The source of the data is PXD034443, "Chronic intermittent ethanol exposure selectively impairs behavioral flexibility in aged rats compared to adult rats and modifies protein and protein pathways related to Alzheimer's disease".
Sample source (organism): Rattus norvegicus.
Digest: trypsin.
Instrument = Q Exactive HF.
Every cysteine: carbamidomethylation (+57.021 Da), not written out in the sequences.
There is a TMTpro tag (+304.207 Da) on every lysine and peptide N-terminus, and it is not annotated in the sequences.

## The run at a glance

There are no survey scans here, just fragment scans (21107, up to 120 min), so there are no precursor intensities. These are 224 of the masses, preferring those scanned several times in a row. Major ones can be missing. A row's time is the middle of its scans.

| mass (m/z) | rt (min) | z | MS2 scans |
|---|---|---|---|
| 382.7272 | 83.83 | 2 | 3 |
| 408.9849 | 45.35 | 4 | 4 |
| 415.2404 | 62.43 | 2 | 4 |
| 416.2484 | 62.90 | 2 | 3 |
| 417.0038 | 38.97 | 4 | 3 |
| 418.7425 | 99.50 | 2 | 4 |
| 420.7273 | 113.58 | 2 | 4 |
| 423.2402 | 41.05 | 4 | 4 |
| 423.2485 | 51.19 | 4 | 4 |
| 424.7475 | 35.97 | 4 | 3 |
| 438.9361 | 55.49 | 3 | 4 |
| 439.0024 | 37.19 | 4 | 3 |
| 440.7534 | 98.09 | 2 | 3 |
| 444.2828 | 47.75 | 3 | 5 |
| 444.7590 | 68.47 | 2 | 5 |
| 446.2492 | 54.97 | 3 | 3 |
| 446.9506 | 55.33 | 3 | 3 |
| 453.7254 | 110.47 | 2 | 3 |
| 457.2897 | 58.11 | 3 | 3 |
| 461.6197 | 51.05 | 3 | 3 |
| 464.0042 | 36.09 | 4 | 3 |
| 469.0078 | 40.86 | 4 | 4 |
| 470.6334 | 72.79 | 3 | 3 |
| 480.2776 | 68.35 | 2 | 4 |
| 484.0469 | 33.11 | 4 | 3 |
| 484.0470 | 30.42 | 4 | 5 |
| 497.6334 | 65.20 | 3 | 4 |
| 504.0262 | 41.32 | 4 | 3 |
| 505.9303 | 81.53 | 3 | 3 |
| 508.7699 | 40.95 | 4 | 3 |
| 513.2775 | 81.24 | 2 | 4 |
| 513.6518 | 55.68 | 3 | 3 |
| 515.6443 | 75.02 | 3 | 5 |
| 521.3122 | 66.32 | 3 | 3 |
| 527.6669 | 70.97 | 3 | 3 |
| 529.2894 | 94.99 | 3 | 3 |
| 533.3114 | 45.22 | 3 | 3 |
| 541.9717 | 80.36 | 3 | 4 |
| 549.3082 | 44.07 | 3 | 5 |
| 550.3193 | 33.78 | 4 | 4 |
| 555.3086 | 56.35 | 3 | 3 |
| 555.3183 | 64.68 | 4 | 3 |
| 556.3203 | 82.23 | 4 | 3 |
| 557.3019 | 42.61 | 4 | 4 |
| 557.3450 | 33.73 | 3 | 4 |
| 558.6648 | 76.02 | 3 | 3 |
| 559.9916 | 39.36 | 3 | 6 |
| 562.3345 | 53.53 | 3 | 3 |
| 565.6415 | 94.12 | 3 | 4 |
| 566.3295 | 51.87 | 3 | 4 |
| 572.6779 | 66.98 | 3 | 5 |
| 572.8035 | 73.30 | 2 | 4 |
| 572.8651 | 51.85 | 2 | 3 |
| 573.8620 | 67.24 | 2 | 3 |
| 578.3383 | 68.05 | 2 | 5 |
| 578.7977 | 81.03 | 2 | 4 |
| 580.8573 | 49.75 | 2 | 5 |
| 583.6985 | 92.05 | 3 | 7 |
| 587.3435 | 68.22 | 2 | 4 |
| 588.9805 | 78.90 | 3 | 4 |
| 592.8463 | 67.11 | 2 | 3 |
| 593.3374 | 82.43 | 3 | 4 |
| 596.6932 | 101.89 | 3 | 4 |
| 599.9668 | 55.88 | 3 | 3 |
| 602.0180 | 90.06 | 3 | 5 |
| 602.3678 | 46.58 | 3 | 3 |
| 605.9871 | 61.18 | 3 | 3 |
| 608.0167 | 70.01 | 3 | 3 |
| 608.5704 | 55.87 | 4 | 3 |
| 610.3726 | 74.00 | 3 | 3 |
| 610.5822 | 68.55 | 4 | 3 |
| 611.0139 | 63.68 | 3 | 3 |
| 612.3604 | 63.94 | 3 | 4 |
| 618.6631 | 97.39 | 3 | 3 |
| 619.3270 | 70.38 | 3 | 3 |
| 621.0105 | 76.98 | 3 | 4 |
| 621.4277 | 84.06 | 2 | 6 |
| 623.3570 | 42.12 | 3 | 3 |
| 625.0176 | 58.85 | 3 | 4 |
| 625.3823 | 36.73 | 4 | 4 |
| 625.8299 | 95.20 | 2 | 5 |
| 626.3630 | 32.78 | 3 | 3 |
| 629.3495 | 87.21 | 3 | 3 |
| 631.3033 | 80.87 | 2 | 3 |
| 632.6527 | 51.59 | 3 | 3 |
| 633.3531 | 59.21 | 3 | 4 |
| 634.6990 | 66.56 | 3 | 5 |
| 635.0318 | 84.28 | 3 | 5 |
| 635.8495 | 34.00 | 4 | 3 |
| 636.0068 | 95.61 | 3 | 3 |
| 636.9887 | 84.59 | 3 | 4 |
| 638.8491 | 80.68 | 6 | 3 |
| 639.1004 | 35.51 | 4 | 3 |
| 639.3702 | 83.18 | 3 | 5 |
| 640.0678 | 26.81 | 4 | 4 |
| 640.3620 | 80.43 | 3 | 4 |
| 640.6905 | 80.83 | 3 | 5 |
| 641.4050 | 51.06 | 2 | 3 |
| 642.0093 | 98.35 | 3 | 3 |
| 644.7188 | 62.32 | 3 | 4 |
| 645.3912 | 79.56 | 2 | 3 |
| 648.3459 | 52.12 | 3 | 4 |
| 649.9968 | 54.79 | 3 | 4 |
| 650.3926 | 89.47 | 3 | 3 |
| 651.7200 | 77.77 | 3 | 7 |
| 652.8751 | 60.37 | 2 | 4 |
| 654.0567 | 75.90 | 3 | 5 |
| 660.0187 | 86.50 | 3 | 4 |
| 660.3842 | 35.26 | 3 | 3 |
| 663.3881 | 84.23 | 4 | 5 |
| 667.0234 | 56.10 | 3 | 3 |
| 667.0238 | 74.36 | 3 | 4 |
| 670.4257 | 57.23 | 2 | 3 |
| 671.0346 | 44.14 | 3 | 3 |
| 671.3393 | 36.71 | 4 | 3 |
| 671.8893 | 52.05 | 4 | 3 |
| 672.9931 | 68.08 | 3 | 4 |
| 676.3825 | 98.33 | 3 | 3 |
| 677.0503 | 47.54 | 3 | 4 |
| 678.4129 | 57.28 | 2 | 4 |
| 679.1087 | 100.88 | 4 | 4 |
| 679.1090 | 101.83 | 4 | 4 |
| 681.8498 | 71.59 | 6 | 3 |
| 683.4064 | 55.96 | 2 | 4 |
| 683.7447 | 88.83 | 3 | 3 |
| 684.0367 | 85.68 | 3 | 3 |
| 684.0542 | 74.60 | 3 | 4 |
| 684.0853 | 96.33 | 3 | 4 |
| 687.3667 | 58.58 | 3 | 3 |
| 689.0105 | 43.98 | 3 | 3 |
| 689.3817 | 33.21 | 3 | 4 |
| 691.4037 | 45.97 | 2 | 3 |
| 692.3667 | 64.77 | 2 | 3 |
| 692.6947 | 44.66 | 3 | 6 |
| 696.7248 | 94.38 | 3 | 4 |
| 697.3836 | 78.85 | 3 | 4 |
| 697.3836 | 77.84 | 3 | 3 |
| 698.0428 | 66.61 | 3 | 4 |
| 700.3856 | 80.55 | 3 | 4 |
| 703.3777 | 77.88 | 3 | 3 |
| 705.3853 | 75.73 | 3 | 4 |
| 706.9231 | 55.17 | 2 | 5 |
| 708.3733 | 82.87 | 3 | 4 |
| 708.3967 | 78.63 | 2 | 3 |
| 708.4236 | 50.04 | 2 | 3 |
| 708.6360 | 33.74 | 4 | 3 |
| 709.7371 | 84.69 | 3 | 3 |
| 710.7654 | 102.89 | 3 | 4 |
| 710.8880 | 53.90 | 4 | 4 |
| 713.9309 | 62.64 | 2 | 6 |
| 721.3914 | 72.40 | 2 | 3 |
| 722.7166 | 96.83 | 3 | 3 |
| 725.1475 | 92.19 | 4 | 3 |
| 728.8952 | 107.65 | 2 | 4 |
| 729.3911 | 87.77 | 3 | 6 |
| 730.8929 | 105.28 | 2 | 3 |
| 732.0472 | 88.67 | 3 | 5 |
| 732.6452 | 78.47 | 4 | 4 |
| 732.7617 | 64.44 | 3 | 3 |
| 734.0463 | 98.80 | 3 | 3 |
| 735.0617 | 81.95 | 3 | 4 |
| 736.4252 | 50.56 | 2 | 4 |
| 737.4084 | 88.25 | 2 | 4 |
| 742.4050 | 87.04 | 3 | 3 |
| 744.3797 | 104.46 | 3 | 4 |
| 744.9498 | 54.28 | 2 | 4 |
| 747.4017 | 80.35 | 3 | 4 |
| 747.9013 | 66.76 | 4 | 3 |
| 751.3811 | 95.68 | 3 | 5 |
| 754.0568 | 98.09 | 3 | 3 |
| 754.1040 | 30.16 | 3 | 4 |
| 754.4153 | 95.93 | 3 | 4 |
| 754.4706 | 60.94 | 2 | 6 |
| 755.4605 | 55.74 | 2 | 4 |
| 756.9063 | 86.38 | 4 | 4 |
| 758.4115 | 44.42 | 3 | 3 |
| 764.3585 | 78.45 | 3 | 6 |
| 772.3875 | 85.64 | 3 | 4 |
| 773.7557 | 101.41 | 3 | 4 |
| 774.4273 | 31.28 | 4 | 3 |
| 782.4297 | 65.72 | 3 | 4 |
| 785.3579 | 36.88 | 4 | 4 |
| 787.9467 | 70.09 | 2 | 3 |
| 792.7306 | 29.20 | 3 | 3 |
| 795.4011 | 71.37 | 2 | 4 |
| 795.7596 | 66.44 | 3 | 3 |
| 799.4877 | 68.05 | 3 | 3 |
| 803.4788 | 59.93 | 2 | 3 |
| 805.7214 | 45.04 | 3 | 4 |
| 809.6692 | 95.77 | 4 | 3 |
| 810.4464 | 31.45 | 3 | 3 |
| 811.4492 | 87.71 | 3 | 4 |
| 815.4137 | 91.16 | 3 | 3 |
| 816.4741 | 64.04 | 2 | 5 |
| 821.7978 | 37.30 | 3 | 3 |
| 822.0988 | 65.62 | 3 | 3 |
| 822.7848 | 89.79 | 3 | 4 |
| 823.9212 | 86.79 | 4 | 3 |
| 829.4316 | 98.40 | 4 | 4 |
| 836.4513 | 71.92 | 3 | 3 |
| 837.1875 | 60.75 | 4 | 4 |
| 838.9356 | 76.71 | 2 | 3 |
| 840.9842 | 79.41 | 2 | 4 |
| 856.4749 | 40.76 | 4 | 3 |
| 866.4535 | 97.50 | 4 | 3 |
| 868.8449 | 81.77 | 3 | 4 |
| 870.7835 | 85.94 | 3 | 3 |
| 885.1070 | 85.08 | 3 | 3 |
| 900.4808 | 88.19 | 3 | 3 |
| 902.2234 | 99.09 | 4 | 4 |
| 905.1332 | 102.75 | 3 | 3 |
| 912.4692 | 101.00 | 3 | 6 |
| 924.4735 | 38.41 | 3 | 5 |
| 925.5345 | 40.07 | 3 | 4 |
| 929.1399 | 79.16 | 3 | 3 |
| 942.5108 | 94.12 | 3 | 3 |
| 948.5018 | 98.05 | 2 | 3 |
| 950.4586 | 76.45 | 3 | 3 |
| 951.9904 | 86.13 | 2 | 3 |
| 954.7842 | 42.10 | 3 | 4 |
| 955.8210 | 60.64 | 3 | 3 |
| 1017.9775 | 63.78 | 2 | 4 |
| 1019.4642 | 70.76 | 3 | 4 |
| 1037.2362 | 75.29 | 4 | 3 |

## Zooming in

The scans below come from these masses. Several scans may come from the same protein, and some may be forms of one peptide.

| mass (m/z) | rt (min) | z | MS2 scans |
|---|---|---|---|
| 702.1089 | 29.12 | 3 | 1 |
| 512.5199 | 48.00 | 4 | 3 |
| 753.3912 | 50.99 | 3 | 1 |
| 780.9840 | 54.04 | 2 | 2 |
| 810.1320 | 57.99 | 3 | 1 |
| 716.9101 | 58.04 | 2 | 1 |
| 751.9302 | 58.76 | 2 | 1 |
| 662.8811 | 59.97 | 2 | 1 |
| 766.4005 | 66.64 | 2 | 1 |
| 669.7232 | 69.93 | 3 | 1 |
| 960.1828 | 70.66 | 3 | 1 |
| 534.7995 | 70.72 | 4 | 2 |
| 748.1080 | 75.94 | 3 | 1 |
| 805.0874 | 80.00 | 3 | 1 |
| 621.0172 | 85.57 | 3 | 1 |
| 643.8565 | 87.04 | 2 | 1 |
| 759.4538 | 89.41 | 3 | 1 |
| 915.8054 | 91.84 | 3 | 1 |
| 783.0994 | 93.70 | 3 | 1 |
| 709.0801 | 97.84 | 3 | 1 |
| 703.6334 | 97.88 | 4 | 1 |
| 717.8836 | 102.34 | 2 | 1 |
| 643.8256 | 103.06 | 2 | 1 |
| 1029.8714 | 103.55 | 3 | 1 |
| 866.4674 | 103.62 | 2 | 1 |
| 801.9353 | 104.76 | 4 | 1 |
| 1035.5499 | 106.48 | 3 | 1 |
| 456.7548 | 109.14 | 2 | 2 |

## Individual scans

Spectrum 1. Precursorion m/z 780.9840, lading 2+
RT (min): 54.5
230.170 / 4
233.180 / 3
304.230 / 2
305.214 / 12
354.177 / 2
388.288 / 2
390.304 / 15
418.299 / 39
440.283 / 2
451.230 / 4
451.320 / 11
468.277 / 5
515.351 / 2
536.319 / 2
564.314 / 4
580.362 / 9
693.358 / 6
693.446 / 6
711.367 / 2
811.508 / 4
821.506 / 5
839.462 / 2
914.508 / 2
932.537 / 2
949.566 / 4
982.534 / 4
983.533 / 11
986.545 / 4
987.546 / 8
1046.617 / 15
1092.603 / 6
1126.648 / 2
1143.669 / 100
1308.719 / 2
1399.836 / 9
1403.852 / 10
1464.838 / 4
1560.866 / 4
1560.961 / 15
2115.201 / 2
Peptide: LPPQQIEK
How sure: 99%
Annotation: 305.214 whole tag, 354.177 internal PQQ, 390.304 a1, 418.299 b1, 451.230 internal PPQQ, 451.320 y1, 515.351 b2, 564.314 internal PPQQI, 580.362 y2, 693.358 internal PPQQIE, 693.446 y3, 821.506 y4, 932.537 y5-NH3, 949.566 y5, 1046.617 y6, 1126.648 y7-NH3, 1143.669 y7, 1560.961 parent

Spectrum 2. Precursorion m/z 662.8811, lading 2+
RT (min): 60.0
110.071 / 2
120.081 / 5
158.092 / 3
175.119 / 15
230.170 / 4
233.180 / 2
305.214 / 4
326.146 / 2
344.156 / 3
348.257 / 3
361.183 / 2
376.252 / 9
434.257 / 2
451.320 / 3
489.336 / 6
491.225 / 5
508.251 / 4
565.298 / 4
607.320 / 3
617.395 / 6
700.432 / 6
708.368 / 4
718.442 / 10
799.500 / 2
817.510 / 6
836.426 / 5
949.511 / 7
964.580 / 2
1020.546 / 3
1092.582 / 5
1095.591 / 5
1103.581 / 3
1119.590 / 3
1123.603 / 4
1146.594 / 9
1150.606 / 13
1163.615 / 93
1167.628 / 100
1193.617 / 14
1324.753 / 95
Peptide: AIQTVFGER
How sure: 99%
Annotation: 120.081 imm F, 158.092 y1-NH3, 175.119 y1, 305.214 whole tag, 344.156 y3-NH3, 348.257 a1, 361.183 y3, 376.252 b1, 489.336 b2, 491.225 y4-NH3, 508.251 y4, 607.320 y5, 617.395 b3, 700.432 b4-H2O, 708.368 y6, 718.442 b4, 799.500 b5-H2O, 817.510 b5, 836.426 y7, 949.511 y8, 964.580 b6, 1324.753 parent

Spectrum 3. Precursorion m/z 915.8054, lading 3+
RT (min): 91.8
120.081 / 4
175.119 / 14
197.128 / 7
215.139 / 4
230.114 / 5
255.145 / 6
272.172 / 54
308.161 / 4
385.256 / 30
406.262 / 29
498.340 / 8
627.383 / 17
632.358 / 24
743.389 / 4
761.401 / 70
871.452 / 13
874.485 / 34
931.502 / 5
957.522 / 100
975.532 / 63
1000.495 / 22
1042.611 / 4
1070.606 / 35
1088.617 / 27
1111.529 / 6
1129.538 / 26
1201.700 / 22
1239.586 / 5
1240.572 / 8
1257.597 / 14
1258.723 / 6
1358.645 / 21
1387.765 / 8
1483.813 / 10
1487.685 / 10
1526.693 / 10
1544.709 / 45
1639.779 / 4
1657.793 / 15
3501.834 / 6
Peptide: TPEELTILGETQEEEDEILPR
How sure: 99%
Annotation: 175.119 y1, 197.128 internal LT-H2O, 215.139 internal LT, 230.114 internal TQ, 255.145 y2-NH3, 272.172 y2, 385.256 y3, 406.262 b1, 498.340 y4, 627.383 y5, 632.358 b3, 743.389 b4-H2O, 761.401 b4, 871.452 y7, 874.485 b5, 957.522 b6-H2O, 975.532 b6, 1000.495 y8, 1070.606 b7-H2O, 1088.617 b7, 1111.529 y9-H2O, 1129.538 y9, 1201.700 b8, 1239.586 y10-H2O, 1240.572 y10-NH3, 1257.597 y10, 1258.723 b9, 1358.645 y11, 1387.765 b10, 1487.685 y12, 1526.693 y13-H2O, 1544.709 y13, 1639.779 y14-H2O, 1657.793 y14

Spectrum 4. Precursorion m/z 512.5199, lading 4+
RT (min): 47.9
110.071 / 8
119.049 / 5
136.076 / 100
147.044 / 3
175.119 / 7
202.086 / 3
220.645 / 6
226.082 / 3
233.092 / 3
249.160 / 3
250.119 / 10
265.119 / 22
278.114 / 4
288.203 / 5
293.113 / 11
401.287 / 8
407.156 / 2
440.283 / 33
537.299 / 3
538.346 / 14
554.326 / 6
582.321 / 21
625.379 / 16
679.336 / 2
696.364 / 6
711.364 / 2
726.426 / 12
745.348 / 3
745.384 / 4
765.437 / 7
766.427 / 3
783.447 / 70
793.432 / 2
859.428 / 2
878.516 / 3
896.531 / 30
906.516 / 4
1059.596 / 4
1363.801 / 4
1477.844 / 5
Peptide: YENYNYLGTSHLLR
How sure: 98%
Annotation: 110.071 imm H, 136.076 imm Y, 175.119 y1, 250.119 internal NY-CO, 278.114 internal NY, 288.203 y2, 401.287 y3, 407.156 internal ENY, 440.283 a1, 538.346 y4, 625.379 y5, 711.364 b3, 726.426 y6, 765.437 y7-H2O, 766.427 y7-NH3, 783.447 y7, 878.516 y8-H2O, 896.531 y8, 1059.596 y9

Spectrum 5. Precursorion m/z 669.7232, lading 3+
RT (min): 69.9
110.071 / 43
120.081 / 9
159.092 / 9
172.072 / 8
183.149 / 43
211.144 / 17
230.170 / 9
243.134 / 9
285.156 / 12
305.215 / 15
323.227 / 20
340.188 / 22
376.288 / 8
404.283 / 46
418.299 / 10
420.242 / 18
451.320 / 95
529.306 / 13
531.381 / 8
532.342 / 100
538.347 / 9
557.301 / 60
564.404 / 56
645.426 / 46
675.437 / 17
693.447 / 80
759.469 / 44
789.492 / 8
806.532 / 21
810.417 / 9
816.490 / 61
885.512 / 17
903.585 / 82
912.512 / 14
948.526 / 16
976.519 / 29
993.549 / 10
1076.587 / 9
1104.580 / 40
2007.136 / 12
Peptide: VQLNGCQPIEIK
How sure: 99%
Annotation: 172.072 internal NG, 183.149 internal PI-CO, 211.144 internal PI, 243.134 internal IE, 285.156 internal LNG, 305.215 whole tag, 340.188 internal PIE, 376.288 a1, 404.283 b1, 451.320 y1, 532.342 b2, 564.404 y2, 645.426 b3, 675.437 y3-H2O, 693.447 y3, 759.469 b4, 806.532 y4, 816.490 b5, 903.585 y5, 948.526 a6, 976.519 b6, 1076.587 a7, 1104.580 b7

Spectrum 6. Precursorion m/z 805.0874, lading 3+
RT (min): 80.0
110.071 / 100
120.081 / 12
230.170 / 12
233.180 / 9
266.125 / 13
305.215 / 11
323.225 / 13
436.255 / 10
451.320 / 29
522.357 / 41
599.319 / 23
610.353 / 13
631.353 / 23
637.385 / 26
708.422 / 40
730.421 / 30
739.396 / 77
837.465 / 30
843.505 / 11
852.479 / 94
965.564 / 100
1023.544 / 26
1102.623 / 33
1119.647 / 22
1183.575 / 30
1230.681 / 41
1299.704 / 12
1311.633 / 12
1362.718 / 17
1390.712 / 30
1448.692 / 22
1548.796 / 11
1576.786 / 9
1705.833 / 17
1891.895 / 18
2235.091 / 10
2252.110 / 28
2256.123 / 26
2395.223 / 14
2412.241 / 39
Peptide: SFAELLHQCWEADAK
How sure: 99%
Annotation: 110.071 imm H, 120.081 imm F, 266.125 internal HQ, 305.215 whole tag, 451.320 y1, 522.357 y2, 610.353 b3, 637.385 y3, 708.422 y4, 739.396 b4, 837.465 y5, 852.479 b5, 965.564 b6, 1023.544 y6, 1102.623 b7, 1183.575 y7, 1230.681 b8, 1311.633 y8, 1362.718 a9, 1390.712 b9, 1448.692 y9, 1548.796 a10, 1576.786 b10, 1705.833 b11, 1891.895 b13

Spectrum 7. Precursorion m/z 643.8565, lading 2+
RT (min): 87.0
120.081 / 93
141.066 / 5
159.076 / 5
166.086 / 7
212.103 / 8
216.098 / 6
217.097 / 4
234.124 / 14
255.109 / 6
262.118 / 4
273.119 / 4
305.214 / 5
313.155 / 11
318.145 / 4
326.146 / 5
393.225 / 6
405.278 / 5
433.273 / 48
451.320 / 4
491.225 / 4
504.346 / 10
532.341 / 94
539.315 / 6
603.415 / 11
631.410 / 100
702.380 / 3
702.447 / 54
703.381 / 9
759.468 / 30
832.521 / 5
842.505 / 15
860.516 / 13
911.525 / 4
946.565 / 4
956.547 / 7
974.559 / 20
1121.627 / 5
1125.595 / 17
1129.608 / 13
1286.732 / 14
Peptide: QVVAGTNFF
How sure: 99%
Annotation: 120.081 imm F, 141.066 internal GT-H2O, 159.076 internal GT, 166.086 y1, 216.098 internal TN, 234.124 internal NF-CO, 255.109 internal GTN-H2O, 262.118 internal NF, 273.119 internal GTN, 305.214 whole tag, 313.155 y2, 405.278 a1, 433.273 b1, 504.346 a2, 532.341 b2, 603.415 a3, 631.410 b3, 702.447 b4, 759.468 b5, 832.521 a6, 842.505 b6-H2O, 860.516 b6, 946.565 a7, 956.547 b7-H2O, 974.559 b7, 1121.627 b8

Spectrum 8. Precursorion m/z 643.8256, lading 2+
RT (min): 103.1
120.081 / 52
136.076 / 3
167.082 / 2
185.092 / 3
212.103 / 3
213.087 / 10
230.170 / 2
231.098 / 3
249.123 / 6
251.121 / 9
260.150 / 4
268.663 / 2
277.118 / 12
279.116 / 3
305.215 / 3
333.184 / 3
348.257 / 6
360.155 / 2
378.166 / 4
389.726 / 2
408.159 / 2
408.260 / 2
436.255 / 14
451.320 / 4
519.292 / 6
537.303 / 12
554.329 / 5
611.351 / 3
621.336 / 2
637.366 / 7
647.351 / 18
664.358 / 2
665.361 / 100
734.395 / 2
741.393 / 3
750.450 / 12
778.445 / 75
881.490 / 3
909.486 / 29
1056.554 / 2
Peptide: unidentified

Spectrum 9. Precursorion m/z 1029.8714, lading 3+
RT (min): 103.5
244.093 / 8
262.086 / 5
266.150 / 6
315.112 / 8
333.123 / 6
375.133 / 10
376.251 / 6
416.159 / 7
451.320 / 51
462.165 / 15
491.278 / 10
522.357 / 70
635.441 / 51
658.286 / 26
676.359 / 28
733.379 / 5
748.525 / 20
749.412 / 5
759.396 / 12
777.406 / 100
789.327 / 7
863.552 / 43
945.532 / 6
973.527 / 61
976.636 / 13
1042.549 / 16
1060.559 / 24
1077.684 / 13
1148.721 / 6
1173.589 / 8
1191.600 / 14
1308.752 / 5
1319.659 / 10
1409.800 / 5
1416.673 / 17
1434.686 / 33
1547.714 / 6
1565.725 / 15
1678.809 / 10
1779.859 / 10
Peptide: ADGQTPVSMQDMLTCATIDILAK
How sure: 99%
Annotation: 244.093 internal QD, 262.086 internal TC, 315.112 internal TCA-H2O, 333.123 internal TCA, 375.133 internal MQD, 376.251 b1, 451.320 y1, 462.165 internal SMQD, 491.278 b2, 522.357 y2, 635.441 y3, 658.286 internal PVSMQD, 676.359 b4, 748.525 y4, 749.412 a5, 759.396 b5-H2O, 777.406 b5, 863.552 y5, 945.532 a7, 973.527 b7, 976.636 y6, 1042.549 b8-H2O, 1060.559 b8, 1077.684 y7, 1148.721 y8, 1173.589 b9-H2O, 1191.600 b9, 1308.752 y9, 1319.659 b10, 1409.800 y10, 1416.673 b11-H2O, 1434.686 b11, 1547.714 b12-H2O, 1565.725 b12, 1678.809 b13, 1779.859 b14

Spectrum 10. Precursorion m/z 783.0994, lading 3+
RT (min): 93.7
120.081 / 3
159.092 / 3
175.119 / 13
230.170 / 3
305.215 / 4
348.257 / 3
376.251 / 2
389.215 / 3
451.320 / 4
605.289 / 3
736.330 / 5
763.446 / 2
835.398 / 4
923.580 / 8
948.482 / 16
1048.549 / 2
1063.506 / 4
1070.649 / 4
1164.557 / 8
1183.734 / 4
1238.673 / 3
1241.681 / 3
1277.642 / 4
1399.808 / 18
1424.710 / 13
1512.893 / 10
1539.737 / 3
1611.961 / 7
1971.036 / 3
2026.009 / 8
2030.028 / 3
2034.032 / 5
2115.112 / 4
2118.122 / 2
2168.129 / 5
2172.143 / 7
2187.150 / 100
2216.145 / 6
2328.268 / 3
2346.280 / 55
Peptide: AKDFLTDLVMSEVDR
How sure: 99%
Annotation: 120.081 imm F, 175.119 y1, 305.215 whole tag, 348.257 a1, 376.251 b1, 389.215 y3, 605.289 y5, 736.330 y6, 835.398 y7, 923.580 b3, 948.482 y8, 1063.506 y9, 1070.649 b4, 1164.557 y10, 1183.734 b5, 1277.642 y11, 1399.808 b7, 1424.710 y12, 1512.893 b8, 1539.737 y13, 1611.961 b9

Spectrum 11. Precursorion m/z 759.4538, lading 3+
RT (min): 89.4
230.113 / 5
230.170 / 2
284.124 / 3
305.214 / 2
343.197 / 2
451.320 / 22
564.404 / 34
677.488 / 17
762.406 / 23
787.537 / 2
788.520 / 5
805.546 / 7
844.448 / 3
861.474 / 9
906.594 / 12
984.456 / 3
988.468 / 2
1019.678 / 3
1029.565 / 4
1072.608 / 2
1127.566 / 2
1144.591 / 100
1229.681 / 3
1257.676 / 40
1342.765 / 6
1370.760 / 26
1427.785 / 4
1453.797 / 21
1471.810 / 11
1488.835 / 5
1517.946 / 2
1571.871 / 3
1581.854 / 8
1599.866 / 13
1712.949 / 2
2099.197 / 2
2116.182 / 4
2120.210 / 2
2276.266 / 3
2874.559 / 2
Peptide: RGEDVPADILTQILK
How sure: 99%
Annotation: 230.113 internal TQ, 284.124 internal PAD, 305.214 whole tag, 343.197 internal LTQ, 451.320 y1, 564.404 y2, 677.488 y3, 762.406 b4, 787.537 y4-H2O, 788.520 y4-NH3, 805.546 y4, 844.448 b5-NH3, 861.474 b5, 906.594 y5, 1019.678 y6, 1029.565 b7, 1127.566 b8-NH3, 1144.591 b8, 1229.681 a9, 1257.676 b9, 1342.765 a10, 1370.760 b10, 1453.797 b11-H2O, 1471.810 b11, 1571.871 a12, 1581.854 b12-H2O, 1599.866 b12, 1712.949 b13

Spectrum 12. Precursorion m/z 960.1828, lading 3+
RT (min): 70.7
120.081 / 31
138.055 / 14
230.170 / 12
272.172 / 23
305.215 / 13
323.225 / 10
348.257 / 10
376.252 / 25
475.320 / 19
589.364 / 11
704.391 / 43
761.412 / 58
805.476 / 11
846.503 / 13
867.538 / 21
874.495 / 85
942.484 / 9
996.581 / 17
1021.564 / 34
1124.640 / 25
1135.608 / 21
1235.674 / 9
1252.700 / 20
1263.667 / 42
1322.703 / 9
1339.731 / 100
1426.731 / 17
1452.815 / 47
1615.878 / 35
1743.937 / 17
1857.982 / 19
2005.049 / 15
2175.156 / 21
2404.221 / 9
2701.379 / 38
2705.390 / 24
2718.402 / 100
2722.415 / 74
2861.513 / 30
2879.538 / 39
Peptide: AVNDGLFNQYISQQEYKPR
How sure: 99%
Annotation: 120.081 imm F, 272.172 y2, 305.215 whole tag, 348.257 a1, 376.252 b1, 475.320 b2, 589.364 b3, 704.391 b4, 761.412 b5, 846.503 a6, 867.538 y4, 874.495 b6, 996.581 y5, 1021.564 b7, 1124.640 y6, 1135.608 b8, 1235.674 y7-NH3, 1252.700 y7, 1263.667 b9, 1322.703 y8-NH3, 1339.731 y8, 1426.731 b10, 1452.815 y9, 1615.878 y10, 1743.937 y11, 1857.982 y12, 2005.049 y13, 2175.156 y15, 2404.221 y17

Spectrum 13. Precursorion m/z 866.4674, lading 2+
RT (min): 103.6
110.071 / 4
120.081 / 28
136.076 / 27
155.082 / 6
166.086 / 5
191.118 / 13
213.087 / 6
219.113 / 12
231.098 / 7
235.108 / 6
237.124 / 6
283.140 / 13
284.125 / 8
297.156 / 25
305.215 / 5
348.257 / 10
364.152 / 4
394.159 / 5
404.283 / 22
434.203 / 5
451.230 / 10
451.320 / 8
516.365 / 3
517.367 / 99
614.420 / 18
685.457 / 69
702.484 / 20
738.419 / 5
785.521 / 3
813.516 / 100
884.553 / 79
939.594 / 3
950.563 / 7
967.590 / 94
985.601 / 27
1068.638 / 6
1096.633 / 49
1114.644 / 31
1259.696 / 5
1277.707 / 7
Peptide: VLPAQATEYAFAF
How sure: 99%
Annotation: 120.081 imm F, 136.076 imm Y, 166.086 y1, 213.087 internal TE-H2O, 219.113 y2-H2O, 231.098 internal TE, 235.108 internal YA, 237.124 y2, 297.156 internal PAQ, 305.215 whole tag, 364.152 internal EYA, 394.159 internal TEY, 404.283 b1, 517.367 b2, 614.420 b3, 685.457 b4, 785.521 a5, 813.516 b5, 884.553 b6, 967.590 b7-H2O, 985.601 b7, 1096.633 b8-H2O, 1114.644 b8, 1259.696 b9-H2O, 1277.707 b9

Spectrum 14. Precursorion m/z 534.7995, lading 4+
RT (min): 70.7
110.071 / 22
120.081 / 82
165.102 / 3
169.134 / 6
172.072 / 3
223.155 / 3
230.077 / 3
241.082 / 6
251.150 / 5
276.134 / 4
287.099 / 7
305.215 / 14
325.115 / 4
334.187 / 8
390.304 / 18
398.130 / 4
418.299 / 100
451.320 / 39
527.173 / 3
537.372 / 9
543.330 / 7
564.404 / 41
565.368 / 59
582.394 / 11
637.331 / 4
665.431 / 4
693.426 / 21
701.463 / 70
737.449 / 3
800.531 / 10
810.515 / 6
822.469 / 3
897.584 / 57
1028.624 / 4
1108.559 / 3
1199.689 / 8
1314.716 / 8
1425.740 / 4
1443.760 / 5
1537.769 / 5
Peptide: LFQEDNGMPVHLK
How sure: 99%
Annotation: 110.071 imm H, 120.081 imm F, 172.072 internal NG, 223.155 internal HL-CO, 230.077 internal DN, 251.150 internal HL, 276.134 internal FQ, 287.099 internal DNG, 305.215 whole tag, 334.187 internal PVH, 390.304 a1, 418.299 b1, 451.320 y1, 537.372 a2, 543.330 y7++, 564.404 y2, 565.368 b2, 665.431 a3, 693.426 b3, 701.463 y3, 800.531 y4, 822.469 b4, 897.584 y5, 1028.624 y6, 1108.559 b7, 1199.689 y8, 1314.716 y9, 1425.740 y10-H2O, 1443.760 y10

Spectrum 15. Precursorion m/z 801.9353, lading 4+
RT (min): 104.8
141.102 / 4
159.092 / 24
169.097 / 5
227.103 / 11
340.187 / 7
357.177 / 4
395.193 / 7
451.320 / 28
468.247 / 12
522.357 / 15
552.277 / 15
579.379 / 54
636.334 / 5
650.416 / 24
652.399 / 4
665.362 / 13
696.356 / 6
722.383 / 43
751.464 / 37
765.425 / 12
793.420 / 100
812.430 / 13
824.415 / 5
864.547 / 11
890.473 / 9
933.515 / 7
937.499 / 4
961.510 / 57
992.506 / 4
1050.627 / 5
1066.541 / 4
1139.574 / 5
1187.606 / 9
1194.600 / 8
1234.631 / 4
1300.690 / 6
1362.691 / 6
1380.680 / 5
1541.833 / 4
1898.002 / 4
Peptide: SCIGAPAPELQLDQLEQWLTAGAK
How sure: 99%
Annotation: 141.102 internal AP-CO, 159.092 imm W, 169.097 internal AP, 227.103 internal PE, 340.187 internal PEL, 357.177 internal QLD, 395.193 internal PAPE, 451.320 y1, 468.247 internal PELQ, 522.357 y2, 552.277 b2, 579.379 y3, 636.334 internal PAPELQ, 650.416 y4, 665.362 b3, 696.356 internal PELQLD, 722.383 b4, 751.464 y5, 765.425 a5, 793.420 b5, 864.547 y6, 890.473 b6, 933.515 a7, 961.510 b7, 1050.627 y7, 1187.606 b9, 1300.690 b10, 1541.833 b12, 1898.002 b15

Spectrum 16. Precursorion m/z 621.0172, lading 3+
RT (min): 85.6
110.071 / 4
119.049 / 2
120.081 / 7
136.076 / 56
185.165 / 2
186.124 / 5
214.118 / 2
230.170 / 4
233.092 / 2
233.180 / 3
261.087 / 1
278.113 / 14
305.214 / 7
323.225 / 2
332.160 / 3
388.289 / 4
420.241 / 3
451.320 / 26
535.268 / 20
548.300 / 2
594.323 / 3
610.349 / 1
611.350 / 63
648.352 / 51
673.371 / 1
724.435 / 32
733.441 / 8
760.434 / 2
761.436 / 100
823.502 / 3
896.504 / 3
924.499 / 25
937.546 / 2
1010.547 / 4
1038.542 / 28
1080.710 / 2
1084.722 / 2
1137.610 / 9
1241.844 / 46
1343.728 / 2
Peptide: DDLLYNVICK
How sure: 99%
Annotation: 136.076 imm Y, 186.124 internal NV-CO, 214.118 internal NV, 278.113 internal YN, 305.214 whole tag, 420.241 b1, 451.320 y1, 535.268 b2, 594.323 y2-NH3, 611.350 y2, 648.352 b3, 724.435 y3, 733.441 a4, 761.436 b4, 823.502 y4, 896.504 a5, 924.499 b5, 937.546 y5, 1010.547 a6, 1038.542 b6, 1137.610 b7

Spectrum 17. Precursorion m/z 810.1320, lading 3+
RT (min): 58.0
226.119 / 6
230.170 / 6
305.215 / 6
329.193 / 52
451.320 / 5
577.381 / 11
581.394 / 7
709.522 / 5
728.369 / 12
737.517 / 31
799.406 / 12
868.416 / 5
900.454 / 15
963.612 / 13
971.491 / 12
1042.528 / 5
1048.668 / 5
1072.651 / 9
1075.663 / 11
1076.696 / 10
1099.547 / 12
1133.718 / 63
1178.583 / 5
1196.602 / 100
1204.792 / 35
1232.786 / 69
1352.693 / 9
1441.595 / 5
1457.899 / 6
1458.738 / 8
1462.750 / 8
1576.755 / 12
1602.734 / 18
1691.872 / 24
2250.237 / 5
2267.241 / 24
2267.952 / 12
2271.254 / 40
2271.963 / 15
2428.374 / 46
Peptide: KPELGVPGAATAGGGLDGPR
How sure: 99%
Annotation: 226.119 internal PGA, 305.215 whole tag, 329.193 y3, 709.522 a1, 728.369 y8, 737.517 b1, 799.406 y9, 900.454 y10, 963.612 b3, 971.491 y11, 1042.528 y12, 1076.696 b4, 1099.547 y13, 1133.718 b5, 1178.583 y14-H2O, 1196.602 y14, 1204.792 a6, 1232.786 b6, 1352.693 y16, 1457.899 b9, 1691.872 y19, 2428.374 parent

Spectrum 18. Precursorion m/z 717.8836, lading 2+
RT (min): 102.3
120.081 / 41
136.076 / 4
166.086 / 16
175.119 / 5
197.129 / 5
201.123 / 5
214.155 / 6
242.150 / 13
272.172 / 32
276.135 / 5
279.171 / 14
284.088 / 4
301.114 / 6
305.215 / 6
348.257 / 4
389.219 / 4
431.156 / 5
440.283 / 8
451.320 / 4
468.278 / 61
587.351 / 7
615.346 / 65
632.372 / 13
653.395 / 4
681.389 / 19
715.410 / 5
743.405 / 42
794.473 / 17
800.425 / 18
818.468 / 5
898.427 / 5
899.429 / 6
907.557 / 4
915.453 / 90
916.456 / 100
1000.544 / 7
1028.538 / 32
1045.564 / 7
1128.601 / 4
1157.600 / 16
Peptide: YFQGDLQLF
How sure: 99%
Annotation: 120.081 imm F, 136.076 imm Y, 166.086 y1, 214.155 internal LQ-CO, 242.150 internal LQ, 276.135 internal FQ, 279.171 y2, 301.114 internal QGD, 305.215 whole tag, 389.219 y3-H2O, 440.283 a1, 468.278 b1, 587.351 a2, 615.346 b2, 715.410 a3, 743.405 b3, 800.425 b4, 898.427 b5-NH3, 915.453 b5, 916.456 b5 13C, 1000.544 a6, 1028.538 b6

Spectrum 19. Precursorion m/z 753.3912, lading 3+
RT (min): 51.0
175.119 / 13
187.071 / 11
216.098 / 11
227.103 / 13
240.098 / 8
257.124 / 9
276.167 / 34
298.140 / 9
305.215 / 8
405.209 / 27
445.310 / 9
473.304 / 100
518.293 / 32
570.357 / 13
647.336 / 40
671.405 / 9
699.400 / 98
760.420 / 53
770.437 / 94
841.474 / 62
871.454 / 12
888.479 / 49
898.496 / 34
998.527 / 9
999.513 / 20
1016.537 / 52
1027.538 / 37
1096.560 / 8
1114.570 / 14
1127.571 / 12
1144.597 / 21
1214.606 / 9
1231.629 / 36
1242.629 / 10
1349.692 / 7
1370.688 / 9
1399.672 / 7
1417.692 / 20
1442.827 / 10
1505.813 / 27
Peptide: PAPEAAGESQQQLEIETR
How sure: 99%
Annotation: 175.119 y1, 187.071 internal GE, 216.098 internal SQ, 227.103 internal PE, 257.124 internal QQ, 276.167 y2, 298.140 internal APE, 305.215 whole tag, 405.209 y3, 445.310 a2, 473.304 b2, 518.293 y4, 570.357 b3, 647.336 y5, 671.405 a4, 699.400 b4, 760.420 y6, 770.437 b5, 841.474 b6, 871.454 y7-NH3, 888.479 y7, 898.496 b7, 998.527 y8-H2O, 999.513 y8-NH3, 1016.537 y8, 1027.538 b8, 1096.560 b9-H2O, 1114.570 b9, 1127.571 y9-NH3, 1144.597 y9, 1214.606 y10-NH3, 1231.629 y10, 1242.629 b10, 1370.688 b11, 1399.672 y12-H2O, 1417.692 y12

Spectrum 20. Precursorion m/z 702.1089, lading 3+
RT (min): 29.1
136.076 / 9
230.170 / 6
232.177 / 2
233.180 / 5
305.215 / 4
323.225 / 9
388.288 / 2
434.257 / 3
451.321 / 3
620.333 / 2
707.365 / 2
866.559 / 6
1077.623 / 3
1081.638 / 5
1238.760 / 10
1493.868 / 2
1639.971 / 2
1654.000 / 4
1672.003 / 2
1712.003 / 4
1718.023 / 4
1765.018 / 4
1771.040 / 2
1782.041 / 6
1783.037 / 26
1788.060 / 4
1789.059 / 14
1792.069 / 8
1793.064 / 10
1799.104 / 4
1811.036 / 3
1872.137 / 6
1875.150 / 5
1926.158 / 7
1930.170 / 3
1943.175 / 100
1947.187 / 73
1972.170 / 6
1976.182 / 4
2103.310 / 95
Peptide: unidentified

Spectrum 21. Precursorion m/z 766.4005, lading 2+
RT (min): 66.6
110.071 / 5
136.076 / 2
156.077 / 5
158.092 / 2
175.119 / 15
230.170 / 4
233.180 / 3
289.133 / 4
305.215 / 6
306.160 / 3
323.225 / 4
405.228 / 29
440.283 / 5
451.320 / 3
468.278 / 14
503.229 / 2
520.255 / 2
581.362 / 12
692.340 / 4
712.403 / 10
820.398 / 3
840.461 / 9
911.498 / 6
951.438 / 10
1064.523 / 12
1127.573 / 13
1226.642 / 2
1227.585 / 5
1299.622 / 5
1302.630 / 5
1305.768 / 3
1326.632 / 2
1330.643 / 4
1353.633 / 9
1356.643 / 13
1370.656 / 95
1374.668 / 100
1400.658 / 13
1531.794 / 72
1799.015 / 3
Peptide: YIMQATDVMR
How sure: 99%
Annotation: 136.076 imm Y, 158.092 y1-NH3, 175.119 y1, 289.133 y2-NH3, 305.215 whole tag, 306.160 y2, 405.228 y3, 440.283 a1, 468.278 b1, 503.229 y4-NH3, 520.255 y4, 581.362 b2, 692.340 y6, 712.403 b3, 820.398 y7, 840.461 b4, 911.498 b5, 951.438 y8, 1064.523 y9, 1127.573 b7, 1226.642 b8, 1531.794 parent

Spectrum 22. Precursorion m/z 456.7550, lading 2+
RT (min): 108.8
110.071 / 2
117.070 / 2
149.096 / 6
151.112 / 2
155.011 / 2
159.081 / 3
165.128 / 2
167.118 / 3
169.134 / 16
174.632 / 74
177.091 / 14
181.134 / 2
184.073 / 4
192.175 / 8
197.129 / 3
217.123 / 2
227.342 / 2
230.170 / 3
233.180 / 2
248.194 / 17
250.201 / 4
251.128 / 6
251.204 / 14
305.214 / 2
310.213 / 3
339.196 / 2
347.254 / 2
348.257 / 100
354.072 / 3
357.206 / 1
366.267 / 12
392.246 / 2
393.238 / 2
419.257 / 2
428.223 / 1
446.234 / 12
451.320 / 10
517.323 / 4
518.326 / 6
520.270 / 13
Peptide: no peptide assigned

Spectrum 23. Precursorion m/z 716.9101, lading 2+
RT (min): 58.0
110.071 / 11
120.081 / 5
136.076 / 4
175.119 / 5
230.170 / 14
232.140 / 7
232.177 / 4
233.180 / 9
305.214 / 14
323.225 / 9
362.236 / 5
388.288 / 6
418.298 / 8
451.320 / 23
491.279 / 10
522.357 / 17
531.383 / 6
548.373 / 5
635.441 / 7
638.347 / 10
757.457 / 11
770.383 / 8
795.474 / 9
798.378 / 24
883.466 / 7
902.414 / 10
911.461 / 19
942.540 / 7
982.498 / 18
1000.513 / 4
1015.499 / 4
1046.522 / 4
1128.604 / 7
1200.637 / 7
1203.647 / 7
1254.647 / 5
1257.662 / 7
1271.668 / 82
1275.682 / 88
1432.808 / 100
Peptide: GEFCIAK
How sure: 99%
Annotation: 120.081 imm F, 305.214 whole tag, 362.236 b1, 451.320 y1, 491.279 b2, 522.357 y2, 635.441 y3, 638.347 b3, 770.383 a4, 795.474 y4, 798.378 b4, 883.466 a5, 911.461 b5, 942.540 y5, 982.498 b6, 1432.808 parent

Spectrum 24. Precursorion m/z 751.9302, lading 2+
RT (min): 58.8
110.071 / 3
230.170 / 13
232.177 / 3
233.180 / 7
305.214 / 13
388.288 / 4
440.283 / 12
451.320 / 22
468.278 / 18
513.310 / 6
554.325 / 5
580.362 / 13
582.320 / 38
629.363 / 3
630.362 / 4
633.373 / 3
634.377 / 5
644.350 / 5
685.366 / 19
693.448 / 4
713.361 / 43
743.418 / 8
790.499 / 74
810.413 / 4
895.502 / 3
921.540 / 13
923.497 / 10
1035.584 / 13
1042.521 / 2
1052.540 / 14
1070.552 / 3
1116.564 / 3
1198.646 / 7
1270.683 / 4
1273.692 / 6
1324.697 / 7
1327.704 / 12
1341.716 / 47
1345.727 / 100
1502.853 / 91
Peptide: YNMPLEK
How sure: 99%
Annotation: 305.214 whole tag, 440.283 a1, 451.320 y1, 468.278 b1, 554.325 a2, 580.362 y2, 582.320 b2, 685.366 a3, 693.448 y3, 713.361 b3, 743.418 parent-NH3++, 790.499 y4, 810.413 b4, 895.502 a5, 921.540 y5, 923.497 b5, 1035.584 y6, 1052.540 b6, 1502.853 parent

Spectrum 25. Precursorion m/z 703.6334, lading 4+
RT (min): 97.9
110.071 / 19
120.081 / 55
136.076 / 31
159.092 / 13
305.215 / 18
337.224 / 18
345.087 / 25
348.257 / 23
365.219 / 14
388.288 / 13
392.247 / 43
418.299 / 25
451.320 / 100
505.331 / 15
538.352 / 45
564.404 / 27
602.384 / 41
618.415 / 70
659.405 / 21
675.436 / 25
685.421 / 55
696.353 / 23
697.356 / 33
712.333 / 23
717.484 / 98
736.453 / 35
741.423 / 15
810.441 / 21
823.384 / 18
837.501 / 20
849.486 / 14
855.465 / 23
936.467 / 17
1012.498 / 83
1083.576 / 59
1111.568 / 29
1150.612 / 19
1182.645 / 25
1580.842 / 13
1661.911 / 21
Peptide: LSLVCDSAPGPITMDLTGDLK
How sure: 90%
Annotation: 305.215 whole tag, 365.219 internal PGPI, 418.299 b1, 451.320 y1, 505.331 b2, 564.404 y2, 618.415 b3, 717.484 b4, 736.453 y4, 837.501 y5, 1150.612 b8, 1661.911 y13

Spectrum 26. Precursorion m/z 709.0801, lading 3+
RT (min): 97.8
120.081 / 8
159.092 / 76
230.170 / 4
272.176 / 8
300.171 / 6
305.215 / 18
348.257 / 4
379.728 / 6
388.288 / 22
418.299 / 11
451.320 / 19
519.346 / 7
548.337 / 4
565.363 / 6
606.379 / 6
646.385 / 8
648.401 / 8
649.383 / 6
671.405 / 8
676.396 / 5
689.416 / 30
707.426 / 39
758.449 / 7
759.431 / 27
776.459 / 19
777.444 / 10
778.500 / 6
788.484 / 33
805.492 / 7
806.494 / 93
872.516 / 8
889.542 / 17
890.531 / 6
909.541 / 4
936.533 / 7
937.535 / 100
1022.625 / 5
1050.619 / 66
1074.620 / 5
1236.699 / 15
Peptide: LTSTVMLWLQT[Dehydrated]NK
How sure: 85%
Annotation: 159.092 imm W, 272.176 internal LW-CO, 300.171 internal LW, 305.215 whole tag, 379.728 y4-H2O++, 418.299 b1, 451.320 y1, 519.346 b2, 548.337 y2-NH3, 565.363 y2, 606.379 b3, 648.401 y3, 689.416 b4-H2O, 707.426 b4, 758.449 y4-H2O, 759.431 y4-NH3, 776.459 y4, 778.500 a5, 788.484 b5-H2O, 806.494 b5, 872.516 y5-NH3, 889.542 y5, 909.541 a6, 937.535 b6, 1022.625 a7, 1050.619 b7, 1236.699 b8

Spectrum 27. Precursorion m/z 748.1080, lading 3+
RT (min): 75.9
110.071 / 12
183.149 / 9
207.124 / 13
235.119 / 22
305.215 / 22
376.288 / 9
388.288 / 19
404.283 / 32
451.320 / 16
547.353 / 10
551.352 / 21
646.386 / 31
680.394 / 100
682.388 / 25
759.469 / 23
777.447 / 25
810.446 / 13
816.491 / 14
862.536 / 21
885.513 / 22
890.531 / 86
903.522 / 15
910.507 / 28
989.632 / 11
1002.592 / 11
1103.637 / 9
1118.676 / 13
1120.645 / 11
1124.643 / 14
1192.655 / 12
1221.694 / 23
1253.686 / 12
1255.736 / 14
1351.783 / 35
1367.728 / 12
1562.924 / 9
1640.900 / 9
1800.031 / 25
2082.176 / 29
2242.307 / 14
Peptide: VFEPLPHENKPLTL
How sure: 99%
Annotation: 110.071 imm H, 207.124 internal PH-CO, 235.119 internal PH, 305.215 whole tag, 376.288 a1, 404.283 b1, 547.353 internal NK, 551.352 b2, 680.394 b3, 777.447 b4, 862.536 a5, 890.531 b5, 910.507 internal PHENK, 989.632 y6, 1118.676 y7, 1124.643 b7, 1253.686 b8, 1255.736 y8, 1367.728 b9, 1562.924 y11, 1800.031 b10, 2242.307 parent

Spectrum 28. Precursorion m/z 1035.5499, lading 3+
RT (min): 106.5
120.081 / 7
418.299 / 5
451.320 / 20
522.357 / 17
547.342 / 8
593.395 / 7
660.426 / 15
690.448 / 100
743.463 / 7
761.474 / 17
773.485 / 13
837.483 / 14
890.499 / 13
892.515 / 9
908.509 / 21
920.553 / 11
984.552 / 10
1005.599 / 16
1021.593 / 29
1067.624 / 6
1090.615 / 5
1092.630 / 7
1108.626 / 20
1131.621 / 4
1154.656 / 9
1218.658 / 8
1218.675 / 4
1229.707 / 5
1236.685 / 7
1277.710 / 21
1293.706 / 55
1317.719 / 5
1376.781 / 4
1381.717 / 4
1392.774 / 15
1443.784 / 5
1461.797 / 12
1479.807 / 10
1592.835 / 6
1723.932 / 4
Peptide: LEITM[Oxidation]LSQGVSMLYSFFM[Oxidation]PAAK
How sure: 99%
Annotation: 120.081 imm F, 418.299 b1, 451.320 y1, 522.357 y2, 547.342 b2, 593.395 y3, 660.426 b3, 690.448 y4, 743.463 b4-H2O, 761.474 b4, 773.485 y5-CH4SO, 837.483 y5, 890.499 b5-H2O, 908.509 b5, 920.553 y6-CH4SO, 984.552 y6, 1021.593 b6, 1067.624 y7-CH4SO, 1090.615 b7-H2O, 1108.626 b7, 1131.621 y7, 1154.656 y8-CH4SO, 1218.658 y8, 1218.675 b8-H2O, 1229.707 b9-CH4SO, 1236.685 b8, 1293.706 b9, 1317.719 y9-CH4SO, 1381.717 y9, 1392.774 b10, 1461.797 b11-H2O, 1479.807 b11, 1592.835 b12-H2O, 1723.932 b13

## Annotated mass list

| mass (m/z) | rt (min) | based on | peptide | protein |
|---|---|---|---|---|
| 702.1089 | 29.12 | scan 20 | not assigned | - |
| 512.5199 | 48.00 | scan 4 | YENYNYLGTSHLLR | Uqcrc2 |
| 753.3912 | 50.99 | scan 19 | PAPEAAGESQQQLEIETR | Stat2 |
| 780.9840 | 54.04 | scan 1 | LPPQQIEK | Capzb |
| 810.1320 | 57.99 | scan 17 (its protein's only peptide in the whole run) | KPELGVPGAATAGGGLDGPR | Pan3 (rests on one peptide) |
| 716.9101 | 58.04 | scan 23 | GEFCIAK | Snd1 |
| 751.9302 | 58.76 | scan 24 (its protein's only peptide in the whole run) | YNMPLEK | Mug1 (rests on one peptide) |
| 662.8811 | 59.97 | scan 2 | AIQTVFGER | Cyp46a1 |
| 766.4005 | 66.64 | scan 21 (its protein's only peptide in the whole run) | YIMQATDVMR | Prex2 (rests on one peptide) |
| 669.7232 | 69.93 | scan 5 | VQLNGCQPIEIK | Uba1 |
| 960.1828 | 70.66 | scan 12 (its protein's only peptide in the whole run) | AVNDGLFNQYISQQEYKPR | Mkln1 (rests on one peptide) |
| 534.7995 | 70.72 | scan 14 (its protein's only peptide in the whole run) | LFQEDNGMPVHLK | Cox7a2 (rests on one peptide) |
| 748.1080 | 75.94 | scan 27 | VFEPLPHENKPLTL | Cstb |
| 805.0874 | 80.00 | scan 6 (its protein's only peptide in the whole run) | SFAELLHQCWEADAK | Map3k20 (rests on one peptide) |
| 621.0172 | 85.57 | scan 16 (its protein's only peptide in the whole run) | DDLLYNVICK | Ephb3 (rests on one peptide) |
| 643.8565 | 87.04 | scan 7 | QVVAGTNFF | Cstb |
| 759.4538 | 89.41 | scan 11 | RGEDVPADILTQILK | Cyp46a1 |
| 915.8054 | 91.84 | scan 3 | TPEELTILGETQEEEDEILPR | Clcn6 |
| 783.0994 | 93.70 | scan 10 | AKDFLTDLVMSEVDR | Rasal2 |
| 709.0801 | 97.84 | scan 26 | LTSTVMLWLQT[Dehydrated]NK | Capzb |
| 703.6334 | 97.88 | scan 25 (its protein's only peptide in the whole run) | LSLVCDSAPGPITMDLTGDLK | Arhgdib (rests on one peptide) |
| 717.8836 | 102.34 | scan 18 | YFQGDLQLF | Pdk2 |
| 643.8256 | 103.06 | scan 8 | not assigned | - |
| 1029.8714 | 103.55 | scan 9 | ADGQTPVSMQDMLTCATIDILAK | Cyp46a1 |
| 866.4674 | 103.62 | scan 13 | VLPAQATEYAFAF | Snd1 |
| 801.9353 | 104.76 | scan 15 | SCIGAPAPELQLDQLEQWLTAGAK | Stat2 |
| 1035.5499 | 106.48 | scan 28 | LEITM[Oxidation]LSQGVSMLYSFFM[Oxidation]PAAK | Uba1 |
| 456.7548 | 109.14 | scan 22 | not assigned | - |

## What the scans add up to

- Scans 1 and 26: 2 peptides of F-actin-capping protein subunit beta (Capzb, Q5XI32). These scans cover residues 16-23 and 169-181 of its 272 residues.
- Scans 2, 9 and 11: 3 peptides of Cytochrome P450, family 46, subfamily a, polypeptide 1 (Cyp46a1, A0ABK0LFA2). These scans cover residues 111-119, 172-194 and 267-281 of its 507 residues.
- Scans 5 and 28: 2 peptides of Ubiquitin-like modifier-activating enzyme 1 (Uba1, Q5U300). These scans cover residues 257-268 and 985-1006 of its 1058 residues.
- Scans 7 and 27: 2 peptides of Cystatin-B (Cstb, P01041). These scans cover residues 46-54 and 69-82 of its 98 residues.
- Scans 13 and 23: 2 peptides of Staphylococcal nuclease domain-containing protein 1 (Snd1, Q66X93). These scans cover residues 732-738 and 787-799 of its 909 residues.
- Scans 15 and 19: 2 peptides of Signal transducer and activator of transcription (Stat2, Q5XI26). These scans cover residues 131-148 and 245-268 of its 842 residues.